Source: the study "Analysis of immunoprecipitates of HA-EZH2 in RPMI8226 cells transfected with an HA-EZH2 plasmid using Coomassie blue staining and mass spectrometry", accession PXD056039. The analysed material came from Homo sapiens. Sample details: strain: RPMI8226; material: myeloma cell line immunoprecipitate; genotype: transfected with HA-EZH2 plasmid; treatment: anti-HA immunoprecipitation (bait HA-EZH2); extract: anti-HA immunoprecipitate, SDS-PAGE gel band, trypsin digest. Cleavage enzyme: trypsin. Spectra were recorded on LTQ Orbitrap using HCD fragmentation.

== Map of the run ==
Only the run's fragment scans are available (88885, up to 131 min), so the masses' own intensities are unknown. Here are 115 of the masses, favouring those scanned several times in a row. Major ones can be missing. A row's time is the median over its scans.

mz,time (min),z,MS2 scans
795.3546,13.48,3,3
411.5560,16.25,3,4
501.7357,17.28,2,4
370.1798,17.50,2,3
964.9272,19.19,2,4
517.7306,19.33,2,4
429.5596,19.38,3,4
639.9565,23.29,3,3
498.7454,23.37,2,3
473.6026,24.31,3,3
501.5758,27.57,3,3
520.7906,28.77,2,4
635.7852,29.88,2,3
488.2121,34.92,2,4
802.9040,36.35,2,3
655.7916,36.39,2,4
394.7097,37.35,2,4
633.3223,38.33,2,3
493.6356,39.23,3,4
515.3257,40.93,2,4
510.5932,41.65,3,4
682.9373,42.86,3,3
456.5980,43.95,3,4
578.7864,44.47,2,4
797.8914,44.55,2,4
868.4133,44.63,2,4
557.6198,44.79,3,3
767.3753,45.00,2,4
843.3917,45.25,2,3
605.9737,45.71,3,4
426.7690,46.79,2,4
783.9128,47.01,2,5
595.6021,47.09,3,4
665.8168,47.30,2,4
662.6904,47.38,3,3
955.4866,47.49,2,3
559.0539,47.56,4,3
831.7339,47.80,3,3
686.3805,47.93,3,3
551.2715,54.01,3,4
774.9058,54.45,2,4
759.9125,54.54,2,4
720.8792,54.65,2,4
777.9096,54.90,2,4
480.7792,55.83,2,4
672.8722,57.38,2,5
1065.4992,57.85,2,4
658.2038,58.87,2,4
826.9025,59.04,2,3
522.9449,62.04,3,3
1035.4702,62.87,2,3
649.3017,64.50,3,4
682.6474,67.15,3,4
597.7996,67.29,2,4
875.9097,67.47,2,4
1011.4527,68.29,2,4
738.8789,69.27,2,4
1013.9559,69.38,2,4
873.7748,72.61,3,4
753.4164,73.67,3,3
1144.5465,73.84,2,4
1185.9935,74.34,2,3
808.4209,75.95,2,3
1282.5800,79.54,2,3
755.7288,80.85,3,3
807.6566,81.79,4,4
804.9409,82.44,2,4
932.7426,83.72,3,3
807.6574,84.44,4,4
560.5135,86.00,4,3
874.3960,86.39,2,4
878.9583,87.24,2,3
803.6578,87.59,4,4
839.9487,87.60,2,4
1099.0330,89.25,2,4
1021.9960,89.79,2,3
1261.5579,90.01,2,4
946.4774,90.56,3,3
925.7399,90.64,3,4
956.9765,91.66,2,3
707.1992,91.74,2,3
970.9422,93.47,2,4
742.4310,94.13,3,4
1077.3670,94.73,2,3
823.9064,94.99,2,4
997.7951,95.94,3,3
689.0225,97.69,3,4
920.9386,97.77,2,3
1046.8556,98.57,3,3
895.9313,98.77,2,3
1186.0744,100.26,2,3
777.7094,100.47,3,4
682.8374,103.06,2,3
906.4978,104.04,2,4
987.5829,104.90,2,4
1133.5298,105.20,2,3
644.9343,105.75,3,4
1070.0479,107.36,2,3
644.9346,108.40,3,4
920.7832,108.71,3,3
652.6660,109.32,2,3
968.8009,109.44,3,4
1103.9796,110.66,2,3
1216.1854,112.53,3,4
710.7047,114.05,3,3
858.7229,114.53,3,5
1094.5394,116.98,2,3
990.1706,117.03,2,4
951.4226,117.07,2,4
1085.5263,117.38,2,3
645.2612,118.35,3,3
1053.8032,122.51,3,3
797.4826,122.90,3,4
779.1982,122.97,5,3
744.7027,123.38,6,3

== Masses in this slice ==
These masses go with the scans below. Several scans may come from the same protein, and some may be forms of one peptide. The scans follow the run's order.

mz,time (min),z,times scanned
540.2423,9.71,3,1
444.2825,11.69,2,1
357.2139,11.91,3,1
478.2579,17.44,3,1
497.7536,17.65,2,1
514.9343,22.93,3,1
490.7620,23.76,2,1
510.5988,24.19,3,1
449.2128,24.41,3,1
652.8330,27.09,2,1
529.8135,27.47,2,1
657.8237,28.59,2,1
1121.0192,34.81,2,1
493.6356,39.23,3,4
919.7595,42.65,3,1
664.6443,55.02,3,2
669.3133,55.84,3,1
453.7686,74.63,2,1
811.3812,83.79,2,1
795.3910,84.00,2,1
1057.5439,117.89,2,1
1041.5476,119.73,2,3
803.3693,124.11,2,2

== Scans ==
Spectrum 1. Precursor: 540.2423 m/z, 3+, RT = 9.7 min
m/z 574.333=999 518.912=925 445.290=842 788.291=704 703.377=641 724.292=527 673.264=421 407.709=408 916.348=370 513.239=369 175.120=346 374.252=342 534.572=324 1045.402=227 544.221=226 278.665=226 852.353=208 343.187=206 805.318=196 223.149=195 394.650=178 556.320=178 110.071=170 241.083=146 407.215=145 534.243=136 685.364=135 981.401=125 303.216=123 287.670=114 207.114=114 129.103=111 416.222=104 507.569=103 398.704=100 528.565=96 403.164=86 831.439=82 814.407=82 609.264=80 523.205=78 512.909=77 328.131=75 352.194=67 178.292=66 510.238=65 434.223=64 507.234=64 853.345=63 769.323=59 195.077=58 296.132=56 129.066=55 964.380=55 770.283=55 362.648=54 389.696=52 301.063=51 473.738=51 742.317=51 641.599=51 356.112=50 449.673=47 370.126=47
Candidate: [Gln->pyro-Glu]-QM[Oxidation]REEDQEEAAKR - 99%
Protein: Ribosome biogenesis regulatory protein homolog (RRS1, Q15050)
Annotation:
ion	m/z
y5	574.333
precursor-CH4SO+++	518.912
y4	445.290
b6	788.291
y6	703.377
b6-CH4SO	724.292
b5	673.264
y7-NH3++	407.709
b7	916.348
y1	175.120
y3	374.252
precursor-NH3+++	534.572
b8	1045.402
b4	544.221
y5-H2O++	278.665
b7-CH4SO	852.353
y6-H2O++	343.187
y4++	223.149
b6++	394.650
y5-H2O	556.320
y7-H2O++	407.215
precursor-H2O+++	534.243
y6-H2O	685.364
b8-CH4SO	981.401
y2	303.216
y5++	287.670
y7++	416.222
y7	831.439
y7-NH3	814.407
b5-CH4SO	609.264
b8++	523.205
b5-H2O++	328.131
y6++	352.194
b2-CH4SO	195.077
b6-H2O	770.283
y8++	473.738
b7-H2O++	449.673

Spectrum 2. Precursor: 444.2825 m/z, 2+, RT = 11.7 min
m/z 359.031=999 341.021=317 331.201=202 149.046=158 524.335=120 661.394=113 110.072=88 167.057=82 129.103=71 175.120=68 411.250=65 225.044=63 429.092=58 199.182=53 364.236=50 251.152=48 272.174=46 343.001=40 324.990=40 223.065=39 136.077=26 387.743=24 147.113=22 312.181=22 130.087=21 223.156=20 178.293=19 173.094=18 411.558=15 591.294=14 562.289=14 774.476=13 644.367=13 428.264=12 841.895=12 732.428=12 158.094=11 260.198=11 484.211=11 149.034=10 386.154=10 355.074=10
Candidate: IIHLVHR - 99%
Protein: Diphosphomevalonate decarboxylase (MVD, P53602)
Annotation:
ion	m/z
y5++	331.201
y4	524.335
y5	661.394
Imm-H	110.072
y1	175.120
y3	411.250
a2	199.182
b3	364.236
y6++	387.743
y2	312.181
y6	774.476
y5-NH3	644.367
y1-NH3	158.094

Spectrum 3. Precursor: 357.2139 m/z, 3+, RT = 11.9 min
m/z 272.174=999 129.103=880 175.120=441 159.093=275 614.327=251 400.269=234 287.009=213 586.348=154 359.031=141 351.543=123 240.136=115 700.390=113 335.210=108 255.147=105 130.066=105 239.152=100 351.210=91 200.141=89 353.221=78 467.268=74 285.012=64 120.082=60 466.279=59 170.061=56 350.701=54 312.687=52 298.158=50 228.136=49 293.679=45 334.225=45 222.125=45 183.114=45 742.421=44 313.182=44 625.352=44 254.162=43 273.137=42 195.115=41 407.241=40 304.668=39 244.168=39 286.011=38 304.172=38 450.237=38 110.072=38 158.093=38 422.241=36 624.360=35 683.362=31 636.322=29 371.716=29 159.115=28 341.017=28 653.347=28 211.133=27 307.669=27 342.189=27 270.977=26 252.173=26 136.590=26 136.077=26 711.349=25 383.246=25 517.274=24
Candidate: QKLNWKPR - 99%
Protein: GDP-mannose 4,6 dehydratase (GMDS, O60547)
Annotation:
ion	m/z
y2	272.174
y1	175.120
Imm-W	159.093
y3	400.269
y4	586.348
precursor-NH3+++	351.543
b2-NH3	240.136
y5	700.390
y2-NH3	255.147
b2-H2O	239.152
precursor-H2O+++	351.210
LN-CO internal	200.141
b3-NH3	353.221
b4-NH3	467.268
b2-H2O++	120.082
b4-H2O	466.279
y5++	350.701
LN internal	228.136
y4++	293.679
y2-H2O	254.162
y6++	407.241
y1-NH3	158.093
y5-NH3	683.362
b5-NH3	653.347
y5-NH3++	342.189
y2++	136.590
y3-NH3	383.246

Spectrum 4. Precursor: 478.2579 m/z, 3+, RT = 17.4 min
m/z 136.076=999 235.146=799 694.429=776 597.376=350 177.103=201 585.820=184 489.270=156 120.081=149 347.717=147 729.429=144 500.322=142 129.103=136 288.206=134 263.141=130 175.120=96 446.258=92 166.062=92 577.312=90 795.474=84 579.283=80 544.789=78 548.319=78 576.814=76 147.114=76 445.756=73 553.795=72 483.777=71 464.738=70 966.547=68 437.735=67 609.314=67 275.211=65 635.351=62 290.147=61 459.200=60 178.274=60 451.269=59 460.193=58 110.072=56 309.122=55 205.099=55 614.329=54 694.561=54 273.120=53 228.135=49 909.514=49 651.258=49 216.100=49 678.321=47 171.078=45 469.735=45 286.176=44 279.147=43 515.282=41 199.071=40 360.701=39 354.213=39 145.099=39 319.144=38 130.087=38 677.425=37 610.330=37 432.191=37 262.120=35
Candidate: YVGFGNTPPPQKK - 99%
Protein: ADP-ribosylation factor GTPase-activating protein 1 (ARFGAP1, Q8N6T3)
Annotation:
ion	m/z
Imm-Y	136.076
a2	235.146
y6	694.429
y5	597.376
GF-CO internal	177.103
y11++	585.820
Imm-F	120.081
y6++	347.717
y4	500.322
y1-H2O	129.103
b2	263.141
y8-H2O++	446.258
y11-NH3++	577.312
y7	795.474
PPPQK internal	548.319
y11-H2O++	576.814
y1	147.114
y9++	483.777
y9	966.547
y2	275.211
y12++	635.351
PPQK internal	451.269
GF internal	205.099
GNT internal	273.120
y8	909.514
NT internal	216.100
PQK internal	354.213
FGN internal	319.144
y1-NH3	130.087
GFG internal	262.120

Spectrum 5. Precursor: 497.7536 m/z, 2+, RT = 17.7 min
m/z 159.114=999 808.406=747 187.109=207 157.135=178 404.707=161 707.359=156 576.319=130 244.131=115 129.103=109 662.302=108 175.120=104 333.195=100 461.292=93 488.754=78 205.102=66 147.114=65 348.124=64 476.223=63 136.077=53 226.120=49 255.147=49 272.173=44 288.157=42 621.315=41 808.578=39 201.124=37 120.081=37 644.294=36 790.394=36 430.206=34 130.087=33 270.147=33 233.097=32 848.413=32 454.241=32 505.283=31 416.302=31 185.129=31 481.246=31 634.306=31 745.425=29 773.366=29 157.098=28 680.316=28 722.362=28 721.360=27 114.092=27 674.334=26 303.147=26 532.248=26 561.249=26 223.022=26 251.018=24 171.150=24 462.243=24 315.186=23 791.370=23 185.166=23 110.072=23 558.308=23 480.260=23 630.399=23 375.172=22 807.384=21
Candidate: SVTMDKWK - 99%
Protein: ADP-ribosylation factor GTPase-activating protein 1 (ARFGAP1, Q8N6T3)
Annotation:
ion	m/z
a2	159.114
y6	808.406
b2	187.109
y6++	404.707
y5	707.359
y4	576.319
DK internal	244.131
y1-H2O	129.103
y2	333.195
y3	461.292
precursor-H2O++	488.754
TM-CO internal	205.102
y1	147.114
TMD internal	348.124
TMDK internal	476.223
b3	288.157
VT internal	201.124
y6-H2O	790.394
y1-NH3	130.087
b3-H2O	270.147
TM internal	233.097
y7++	454.241
MDKW internal	561.249
y2-H2O	315.186
y4-H2O	558.308
MDK internal	375.172

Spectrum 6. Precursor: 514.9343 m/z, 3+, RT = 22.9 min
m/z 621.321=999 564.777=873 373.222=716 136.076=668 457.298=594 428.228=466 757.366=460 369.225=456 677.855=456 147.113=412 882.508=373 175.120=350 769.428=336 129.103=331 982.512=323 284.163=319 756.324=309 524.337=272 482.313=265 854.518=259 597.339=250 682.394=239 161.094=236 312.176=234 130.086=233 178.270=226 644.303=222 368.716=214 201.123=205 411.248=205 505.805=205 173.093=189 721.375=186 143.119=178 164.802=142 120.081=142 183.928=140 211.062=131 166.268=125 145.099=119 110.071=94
Candidate: TSLLSADGGPRDPTR - 99%
Protein: Suppressor APC domain-containing protein 2 (SAPCD2, Q86UD0)
Annotation:
ion	m/z
y12++	621.321
y11++	564.777
y3	373.222
y8++	428.228
y13++	677.855
y1	175.120
b3-H2O	284.163
a2	161.094
y14++	721.375

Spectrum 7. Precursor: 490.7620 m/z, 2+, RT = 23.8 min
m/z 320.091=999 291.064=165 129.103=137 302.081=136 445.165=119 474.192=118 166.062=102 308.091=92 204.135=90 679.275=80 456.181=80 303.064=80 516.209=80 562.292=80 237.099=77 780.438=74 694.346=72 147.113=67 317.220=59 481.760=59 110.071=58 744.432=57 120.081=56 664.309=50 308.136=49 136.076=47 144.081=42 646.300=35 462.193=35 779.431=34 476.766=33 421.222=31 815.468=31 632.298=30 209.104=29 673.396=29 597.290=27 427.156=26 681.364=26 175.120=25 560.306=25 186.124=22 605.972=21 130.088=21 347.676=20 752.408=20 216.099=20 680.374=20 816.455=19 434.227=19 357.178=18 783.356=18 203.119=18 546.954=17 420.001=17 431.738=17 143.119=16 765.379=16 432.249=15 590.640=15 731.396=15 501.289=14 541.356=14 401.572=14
Candidate: [Formyl]-HAALQDIGK - 90%
Protein: RNA-binding protein NOB1 (NOB1, Q9ULX3)
Annotation:
ion	m/z
y1-H2O	129.103
b1	166.062
y2	204.135
b2	237.099
y1	147.113
y3	317.220
precursor-H2O++	481.760
Imm-H	110.071
y7	744.432
b6	664.309
b3	308.136
b6-H2O	646.300
b4	421.222
y8	815.468
a2	209.104
y6	673.396
y5	560.306
y2-H2O	186.124
y1-NH3	130.088
LQD internal	357.178
y4	432.249

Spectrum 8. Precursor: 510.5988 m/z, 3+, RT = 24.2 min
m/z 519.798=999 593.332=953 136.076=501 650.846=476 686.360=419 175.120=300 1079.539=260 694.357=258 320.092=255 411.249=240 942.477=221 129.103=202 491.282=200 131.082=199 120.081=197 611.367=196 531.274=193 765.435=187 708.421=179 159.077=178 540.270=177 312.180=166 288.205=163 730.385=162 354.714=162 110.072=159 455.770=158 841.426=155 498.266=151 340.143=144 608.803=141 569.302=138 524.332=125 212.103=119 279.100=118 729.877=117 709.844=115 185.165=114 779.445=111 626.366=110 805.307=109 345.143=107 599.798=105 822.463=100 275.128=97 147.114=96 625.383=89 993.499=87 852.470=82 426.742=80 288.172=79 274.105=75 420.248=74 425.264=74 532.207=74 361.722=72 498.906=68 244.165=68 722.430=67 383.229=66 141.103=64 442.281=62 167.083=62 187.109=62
Candidate: ASADFGAAGSPRPLGR - 99%
Protein: Suppressor APC domain-containing protein 2 (SAPCD2, Q86UD0)
Annotation:
ion	m/z
y11++	519.798
y12++	593.332
y13++	650.846
y14++	686.360
y1	175.120
y10++	491.282
a2	131.082
Imm-F	120.081
y7-NH3	765.435
b2	159.077
y15++ 13C	730.385
y9++	455.770
b3-H2O	212.103
y15++	729.877
b4	345.143
y8-NH3	822.463
SAD internal	274.105
y8++	420.248
y7-NH3++	383.229
y4	442.281

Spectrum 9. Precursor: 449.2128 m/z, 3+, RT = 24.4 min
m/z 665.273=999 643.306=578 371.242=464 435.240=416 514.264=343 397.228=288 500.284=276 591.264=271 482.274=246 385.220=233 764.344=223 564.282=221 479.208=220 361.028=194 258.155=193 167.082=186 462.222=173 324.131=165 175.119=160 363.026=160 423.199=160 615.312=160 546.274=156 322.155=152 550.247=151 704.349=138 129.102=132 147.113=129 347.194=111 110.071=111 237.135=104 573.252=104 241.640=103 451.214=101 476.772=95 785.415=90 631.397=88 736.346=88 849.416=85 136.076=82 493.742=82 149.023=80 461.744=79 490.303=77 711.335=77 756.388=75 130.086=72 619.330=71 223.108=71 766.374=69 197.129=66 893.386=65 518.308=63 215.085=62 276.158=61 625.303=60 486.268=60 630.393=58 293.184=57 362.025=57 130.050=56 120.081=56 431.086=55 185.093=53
Candidate: EMVHADVELM[Oxidation]R - 99%
Protein: GDP-mannose 4,6 dehydratase (GMDS, O60547)
Annotation:
ion	m/z
b6-H2O	665.273
y3-CH4SO	371.242
y3	435.240
y4-CH4SO	500.284
b7-H2O	764.344
y4	564.282
b4-H2O	479.208
y2-CH4SO	258.155
HAD internal	324.131
y1	175.119
VHAD internal	423.199
y4-H2O	546.274
y2	322.155
b5-H2O	550.247
Imm-H	110.071
y7-CH4SO	785.415
y7	849.416
y8++	493.742
y8-CH4SO++	461.744
b8-H2O	893.386
Another precursor seems to contribute: RLDEELEDAEK, 3+, precursor 449.55. Ions: y1 147.113, y2 276.158, y3 347.194, b3 385.220, y4 462.222, b4 514.264, y5 591.264, b5 643.306, y6 704.349, b6 756.388

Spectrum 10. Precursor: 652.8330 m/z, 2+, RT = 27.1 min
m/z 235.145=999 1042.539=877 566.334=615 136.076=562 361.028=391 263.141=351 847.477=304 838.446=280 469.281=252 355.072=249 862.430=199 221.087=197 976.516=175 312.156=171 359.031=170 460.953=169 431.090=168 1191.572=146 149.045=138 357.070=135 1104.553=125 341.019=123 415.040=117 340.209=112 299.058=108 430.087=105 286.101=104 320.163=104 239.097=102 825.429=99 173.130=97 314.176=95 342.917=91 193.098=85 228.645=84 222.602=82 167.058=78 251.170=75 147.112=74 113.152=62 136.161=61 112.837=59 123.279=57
Against scan 4, this peptide measures about 128.10 Da lighter. Recurring here: scan 4's b2 and y1. Shifted by that mass: that scan's y5 to 469.281 (y4 here), y6 to 566.334 (y5 here), y9 to 838.446 (y8 here).
Candidate: YVGFGNTPPPQK - 98%
Protein: ADP-ribosylation factor GTPase-activating protein 1 (ARFGAP1, Q8N6T3)
Annotation:
ion	m/z
a2	235.145
y10	1042.539
y5	566.334
Imm-Y	136.076
b2	263.141
y8	838.446
y4	469.281
b3	320.163
y1	147.112

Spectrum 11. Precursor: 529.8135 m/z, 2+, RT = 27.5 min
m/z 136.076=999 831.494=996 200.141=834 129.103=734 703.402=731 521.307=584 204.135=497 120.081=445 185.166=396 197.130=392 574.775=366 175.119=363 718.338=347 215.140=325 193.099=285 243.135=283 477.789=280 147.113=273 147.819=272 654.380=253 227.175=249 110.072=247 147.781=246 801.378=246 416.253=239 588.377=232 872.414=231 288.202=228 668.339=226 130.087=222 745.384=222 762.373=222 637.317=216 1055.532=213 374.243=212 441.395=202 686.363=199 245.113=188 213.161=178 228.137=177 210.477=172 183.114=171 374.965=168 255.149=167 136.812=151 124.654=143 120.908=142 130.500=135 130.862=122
Candidate: NLKDTLGIGK - 60%; alternatively NLKDTLGLGK - 30%
The sequence fits with Ile and with Leu.
Protein: SH2/SH3 adapter protein NCK1 (NCK1, P16333) (or a close relative)
Annotation for the leading candidate:
ion	m/z
y8	831.494
a2	200.141
y1-H2O	129.103
y7	703.402
precursor-NH3++	521.307
y2	204.135
y1	147.113
y8++	416.253
y6	588.377
y1-NH3	130.087
y4	374.243
b2	228.137

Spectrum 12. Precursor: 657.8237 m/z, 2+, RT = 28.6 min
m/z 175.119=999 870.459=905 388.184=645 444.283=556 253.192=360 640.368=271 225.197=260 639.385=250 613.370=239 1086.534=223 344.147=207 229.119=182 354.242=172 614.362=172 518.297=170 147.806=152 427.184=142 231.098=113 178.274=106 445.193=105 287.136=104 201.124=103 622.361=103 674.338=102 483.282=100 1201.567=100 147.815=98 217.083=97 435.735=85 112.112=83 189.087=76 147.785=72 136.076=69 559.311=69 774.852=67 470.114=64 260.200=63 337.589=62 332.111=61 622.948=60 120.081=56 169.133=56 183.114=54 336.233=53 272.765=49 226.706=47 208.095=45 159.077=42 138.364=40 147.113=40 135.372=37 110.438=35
Candidate: IDDTPVDDPSLK - 99%
Protein: F-box/LRR-repeat protein 3 (FBXL3, Q9UKT7)
Annotation:
ion	m/z
y8	870.459
y4	444.283
y10	1086.534
b3	344.147
b2	229.119
b4-H2O	427.184
b4	445.193
a2	201.124
y6	674.338
y11	1201.567
y8++	435.735
y5	559.311
y2	260.200
DDT internal	332.111
y1	147.113

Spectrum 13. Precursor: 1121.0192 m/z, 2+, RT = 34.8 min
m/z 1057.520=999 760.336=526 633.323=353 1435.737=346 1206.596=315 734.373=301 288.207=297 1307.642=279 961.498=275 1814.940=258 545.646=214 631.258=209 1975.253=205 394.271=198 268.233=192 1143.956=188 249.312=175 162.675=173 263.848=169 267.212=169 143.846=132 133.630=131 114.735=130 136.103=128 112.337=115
Candidate: NISQDM[Oxidation]TQTSGTNLTSEELR - 90%
Protein: Ataxin-3 (ATXN3, P54252)
Annotation:
ion	m/z
y5	633.323
y11	1206.596
y6	734.373
y2	288.207
y12	1307.642
y8	961.498

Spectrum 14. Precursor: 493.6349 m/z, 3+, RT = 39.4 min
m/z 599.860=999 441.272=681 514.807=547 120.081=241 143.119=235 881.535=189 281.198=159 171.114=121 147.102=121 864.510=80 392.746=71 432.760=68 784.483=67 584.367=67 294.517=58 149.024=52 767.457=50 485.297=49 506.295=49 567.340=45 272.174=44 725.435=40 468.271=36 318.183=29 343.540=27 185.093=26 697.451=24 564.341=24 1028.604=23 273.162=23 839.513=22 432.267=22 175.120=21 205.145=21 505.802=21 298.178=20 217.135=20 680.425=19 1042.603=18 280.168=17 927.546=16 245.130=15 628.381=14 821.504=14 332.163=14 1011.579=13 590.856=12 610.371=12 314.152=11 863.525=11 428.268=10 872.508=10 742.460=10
Candidate: not identified

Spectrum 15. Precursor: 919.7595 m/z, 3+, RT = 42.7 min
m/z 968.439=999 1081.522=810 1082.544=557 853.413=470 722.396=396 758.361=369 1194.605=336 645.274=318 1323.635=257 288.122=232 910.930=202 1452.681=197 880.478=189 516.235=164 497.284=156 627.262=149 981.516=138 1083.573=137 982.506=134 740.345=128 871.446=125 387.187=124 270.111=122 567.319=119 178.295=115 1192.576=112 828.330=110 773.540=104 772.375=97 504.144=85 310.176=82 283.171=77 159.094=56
Candidate: EAGDFYYM[Oxidation]AGNKDPVTTGTPQPPQR at M+1 - 90%
Protein: Transcription factor 20 (TCF20, Q9UGU0)
Annotation:
ion	m/z
y6	722.396
y4	497.284
y9	981.516
y21++	1192.576
b7-H2O	828.330

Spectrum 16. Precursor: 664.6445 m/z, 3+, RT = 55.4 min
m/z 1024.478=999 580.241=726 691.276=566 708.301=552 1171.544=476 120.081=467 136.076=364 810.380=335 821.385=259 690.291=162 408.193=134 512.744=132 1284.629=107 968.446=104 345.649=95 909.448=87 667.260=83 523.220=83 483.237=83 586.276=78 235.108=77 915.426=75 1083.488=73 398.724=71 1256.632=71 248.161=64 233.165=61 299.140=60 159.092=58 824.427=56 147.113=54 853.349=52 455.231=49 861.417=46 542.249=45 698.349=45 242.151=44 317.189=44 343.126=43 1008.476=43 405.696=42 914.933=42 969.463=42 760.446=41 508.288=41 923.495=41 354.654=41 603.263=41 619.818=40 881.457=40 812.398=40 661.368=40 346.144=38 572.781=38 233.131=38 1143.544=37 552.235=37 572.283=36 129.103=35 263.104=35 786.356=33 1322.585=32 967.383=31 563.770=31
Candidate: YYRPTEVDFLQGDC[Carbamidomethyl]TK - 99%
Protein: GDP-mannose 4,6 dehydratase (GMDS, O60547)
Annotation:
ion	m/z
b8	1024.478
y5	580.241
y6-NH3	691.276
y6	708.301
b9	1171.544
Imm-F	120.081
Imm-Y	136.076
b6	810.380
y7	821.385
y6-H2O	690.291
y3	408.193
b8++	512.744
b10	1284.629
y8	968.446
y6-H2O++	345.649
b7	909.448
y4	523.220
b3	483.237
b9++	586.276
DF-CO internal	235.108
y9	1083.488
a10	1256.632
y2	248.161
a2	299.140
y1	147.113
b7++	455.231
y9++	542.249
LQ internal	242.151
b6++	405.696
y15++	914.933
y6++	354.654
a7	881.457
y6-NH3++	346.144
a9	1143.544
y1-H2O	129.103
DF internal	263.104

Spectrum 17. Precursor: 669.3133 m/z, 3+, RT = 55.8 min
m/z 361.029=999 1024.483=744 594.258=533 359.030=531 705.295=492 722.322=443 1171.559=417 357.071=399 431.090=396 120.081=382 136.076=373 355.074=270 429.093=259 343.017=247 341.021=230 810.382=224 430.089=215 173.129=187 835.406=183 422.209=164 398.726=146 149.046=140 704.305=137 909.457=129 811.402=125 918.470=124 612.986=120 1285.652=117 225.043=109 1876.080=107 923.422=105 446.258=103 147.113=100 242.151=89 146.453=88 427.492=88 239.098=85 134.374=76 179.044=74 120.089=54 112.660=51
Against scan 16, this peptide measures about 14.01 Da heavier. Shared peaks include scan 16's b6, b7, b8, b9 and y1. Moved by the same mass: that scan's y3 to 422.209, y5 to 594.258, y6 to 722.322, y7 to 835.406.
Candidate: YYRPTEVDFLQGDC[Propionamide]TK - 75%
Protein: GDP-mannose 4,6 dehydratase (GMDS, O60547), if the peptide is right
Annotation:
ion	m/z
b8	1024.483
y5	594.258
y6-NH3	705.295
y6	722.322
b9	1171.559
Imm-F	120.081
Imm-Y	136.076
b6	810.382
y7	835.406
y3	422.209
y6-H2O	704.305
b7	909.457
y1	147.113
LQ internal	242.151

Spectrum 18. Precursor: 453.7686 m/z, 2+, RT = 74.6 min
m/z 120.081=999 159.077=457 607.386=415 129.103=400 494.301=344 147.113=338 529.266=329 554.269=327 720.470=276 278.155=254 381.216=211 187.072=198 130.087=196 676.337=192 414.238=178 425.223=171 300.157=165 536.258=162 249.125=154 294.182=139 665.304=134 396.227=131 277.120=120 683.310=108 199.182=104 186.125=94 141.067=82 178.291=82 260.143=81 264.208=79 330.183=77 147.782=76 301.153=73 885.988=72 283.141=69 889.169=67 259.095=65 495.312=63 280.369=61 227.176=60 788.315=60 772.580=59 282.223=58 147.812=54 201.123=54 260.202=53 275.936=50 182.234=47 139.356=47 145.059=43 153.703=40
Candidate: DALLLSFK - 99%
Protein: Cleavage and polyadenylation specificity factor subunit 1 (CPSF1, Q10570)
Annotation:
ion	m/z
Imm-F	120.081
a2	159.077
y5	607.386
y1-H2O	129.103
y4	494.301
y1	147.113
y6	720.470
y3	381.216
b2	187.072
y1-NH3	130.087
b3	300.157
y2	294.182
LL-CO internal	199.182
LL internal	227.176
LS internal	201.123
Another precursor seems to contribute: DGKLDFEEFMK, 3+, precursor 453.55. Ions: y2 278.155, b3 301.153, b4 414.238, y3 425.223, b5 529.266, y4 554.269, b6 676.337, y5 683.310

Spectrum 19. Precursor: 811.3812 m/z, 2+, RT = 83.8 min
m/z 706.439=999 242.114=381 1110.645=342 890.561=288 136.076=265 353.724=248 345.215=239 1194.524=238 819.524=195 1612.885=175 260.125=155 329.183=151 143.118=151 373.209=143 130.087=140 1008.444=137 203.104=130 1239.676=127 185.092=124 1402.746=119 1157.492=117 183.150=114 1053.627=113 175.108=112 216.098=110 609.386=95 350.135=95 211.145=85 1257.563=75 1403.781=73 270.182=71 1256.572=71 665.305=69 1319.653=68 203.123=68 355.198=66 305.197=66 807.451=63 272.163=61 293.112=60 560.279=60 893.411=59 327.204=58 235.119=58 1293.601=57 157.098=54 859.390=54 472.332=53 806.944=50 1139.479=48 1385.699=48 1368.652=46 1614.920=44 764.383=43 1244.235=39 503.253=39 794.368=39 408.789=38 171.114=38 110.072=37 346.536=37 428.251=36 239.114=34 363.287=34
Candidate: TNLVWDEVSGQW[Dioxidation]R - 35%
Protein: Ribosome biogenesis regulatory protein homolog (RRS1, Q15050), if the peptide is right
Annotation:
ion	m/z
y9	1194.524
b3	329.183
y8	1008.444
b2	216.098
y5	665.305
y7	893.411
y10	1293.601
y6	764.383
b4	428.251

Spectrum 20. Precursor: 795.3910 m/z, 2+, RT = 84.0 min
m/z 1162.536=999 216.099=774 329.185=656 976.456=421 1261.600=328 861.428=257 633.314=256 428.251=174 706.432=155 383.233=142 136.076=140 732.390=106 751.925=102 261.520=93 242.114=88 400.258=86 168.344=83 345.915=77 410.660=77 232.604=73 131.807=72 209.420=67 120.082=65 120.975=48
Candidate: TNLVWDEVSGQWR - 99%
Protein: Ribosome biogenesis regulatory protein homolog (RRS1, Q15050)
Annotation:
ion	m/z
y9	1162.536
b2	216.099
b3	329.185
y8	976.456
y10	1261.600
y7	861.428
y5	633.314
b4	428.251
y6	732.390
a4	400.258

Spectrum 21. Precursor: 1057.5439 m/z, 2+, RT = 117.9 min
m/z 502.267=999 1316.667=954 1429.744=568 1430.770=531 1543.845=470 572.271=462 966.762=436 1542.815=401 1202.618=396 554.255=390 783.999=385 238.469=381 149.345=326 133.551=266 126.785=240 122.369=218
Candidate: DNTQLLINQLW[Dioxidation]QLPTER - 35%
Protein: Ribosome biogenesis regulatory protein homolog (RRS1, Q15050), if the peptide is right
Annotation:
ion	m/z
y4	502.267
y10	1316.667
y11	1429.744
b5	572.271
y12	1542.815
y9	1202.618
b5-H2O	554.255

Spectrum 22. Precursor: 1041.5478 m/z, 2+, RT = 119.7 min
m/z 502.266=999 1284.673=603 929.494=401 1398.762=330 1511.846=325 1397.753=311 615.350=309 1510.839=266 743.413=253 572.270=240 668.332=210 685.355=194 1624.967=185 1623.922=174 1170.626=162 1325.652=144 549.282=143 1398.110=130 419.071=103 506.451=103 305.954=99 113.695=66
Candidate: DNTQLLINQLWQLPTER - 99%
Protein: Ribosome biogenesis regulatory protein homolog (RRS1, Q15050)
Annotation:
ion	m/z
y4	502.266
y10	1284.673
y7	929.494
y11 13C	1398.762
y12 13C	1511.846
y11	1397.753
y5	615.350
y12	1510.839
y6	743.413
b5	572.270
b6-NH3	668.332
b6	685.355
y13	1623.922
y9	1170.626

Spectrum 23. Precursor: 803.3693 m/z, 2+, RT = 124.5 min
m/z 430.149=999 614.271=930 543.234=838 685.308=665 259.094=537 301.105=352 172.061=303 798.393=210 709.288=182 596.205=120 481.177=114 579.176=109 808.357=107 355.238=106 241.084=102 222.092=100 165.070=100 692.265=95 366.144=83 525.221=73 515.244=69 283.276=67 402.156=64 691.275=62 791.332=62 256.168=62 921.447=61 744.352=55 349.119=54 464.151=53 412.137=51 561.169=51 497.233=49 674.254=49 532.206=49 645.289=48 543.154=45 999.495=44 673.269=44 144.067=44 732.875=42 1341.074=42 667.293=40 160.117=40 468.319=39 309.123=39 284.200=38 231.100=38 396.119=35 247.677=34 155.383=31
Candidate: C[Carbamidomethyl]AEVGPALC[Carbamidomethyl]RGMER - 60%
Protein: Intestine-specific homeobox (ISX, Q2M1V0), if the peptide is right
Annotation:
ion	m/z
b6	614.271
b7	685.308
b8	798.393
y6	808.357
y6-NH3	791.332
y7	921.447
b7-H2O	667.293

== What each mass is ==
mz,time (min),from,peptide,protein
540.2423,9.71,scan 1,[Gln->pyro-Glu]-QM[Oxidation]REEDQEEAAKR,RRS1
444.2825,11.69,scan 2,IIHLVHR,MVD
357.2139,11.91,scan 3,QKLNWKPR,GMDS
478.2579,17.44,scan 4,YVGFGNTPPPQKK,ARFGAP1
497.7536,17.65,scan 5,SVTMDKWK,ARFGAP1
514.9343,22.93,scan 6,TSLLSADGGPRDPTR,SAPCD2
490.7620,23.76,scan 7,[Formyl]-HAALQDIGK,NOB1
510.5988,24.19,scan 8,ASADFGAAGSPRPLGR,SAPCD2
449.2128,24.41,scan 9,EMVHADVELM[Oxidation]R,GMDS
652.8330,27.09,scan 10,YVGFGNTPPPQK,ARFGAP1
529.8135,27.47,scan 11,NLKDTLGIGK (I or L uncertain),NCK1 (or a close relative)
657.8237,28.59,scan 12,IDDTPVDDPSLK,FBXL3
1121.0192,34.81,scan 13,NISQDM[Oxidation]TQTSGTNLTSEELR,ATXN3
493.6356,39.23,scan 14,unknown,-
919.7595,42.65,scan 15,EAGDFYYM[Oxidation]AGNKDPVTTGTPQPPQR at M+1,TCF20
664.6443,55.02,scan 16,YYRPTEVDFLQGDC[Carbamidomethyl]TK,GMDS
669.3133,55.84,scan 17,YYRPTEVDFLQGDC[Propionamide]TK (uncertain),"GMDS, if the peptide is right"
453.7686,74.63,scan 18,DALLLSFK,CPSF1
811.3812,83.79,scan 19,TNLVWDEVSGQW[Dioxidation]R (only a guess),"RRS1, if the peptide is right"
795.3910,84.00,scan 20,TNLVWDEVSGQWR,RRS1
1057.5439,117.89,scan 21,DNTQLLINQLW[Dioxidation]QLPTER (only a guess),"RRS1, if the peptide is right"
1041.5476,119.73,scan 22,DNTQLLINQLWQLPTER,RRS1
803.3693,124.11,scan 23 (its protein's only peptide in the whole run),C[Carbamidomethyl]AEVGPALC[Carbamidomethyl]RGMER (uncertain),"ISX, if the peptide is right (rests on one peptide)"

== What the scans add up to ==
- Scans 1, 20 and 22: 3 peptides of Ribosome biogenesis regulatory protein homolog (RRS1, Q15050). These scans cover residues 67-83, 129-141 and 291-303 of its 365 residues. Scans 19 and 21 may belong here too.
- Scans 3, 9 and 16: 3 peptides of GDP-mannose 4,6 dehydratase (GMDS, O60547). These scans cover residues 323-338, 341-348 and 357-367 of its 372 residues. Scan 17 may belong here too.
- Scans 4, 5 and 10: 3 peptides of ADP-ribosylation factor GTPase-activating protein 1 (ARFGAP1, Q8N6T3). These scans cover residues 61-68 and 183-195 of its 406 residues.
- Scans 6 and 8: 2 peptides of Suppressor APC domain-containing protein 2 (SAPCD2, Q86UD0). These scans cover residues 93-107 and 275-290 of its 394 residues.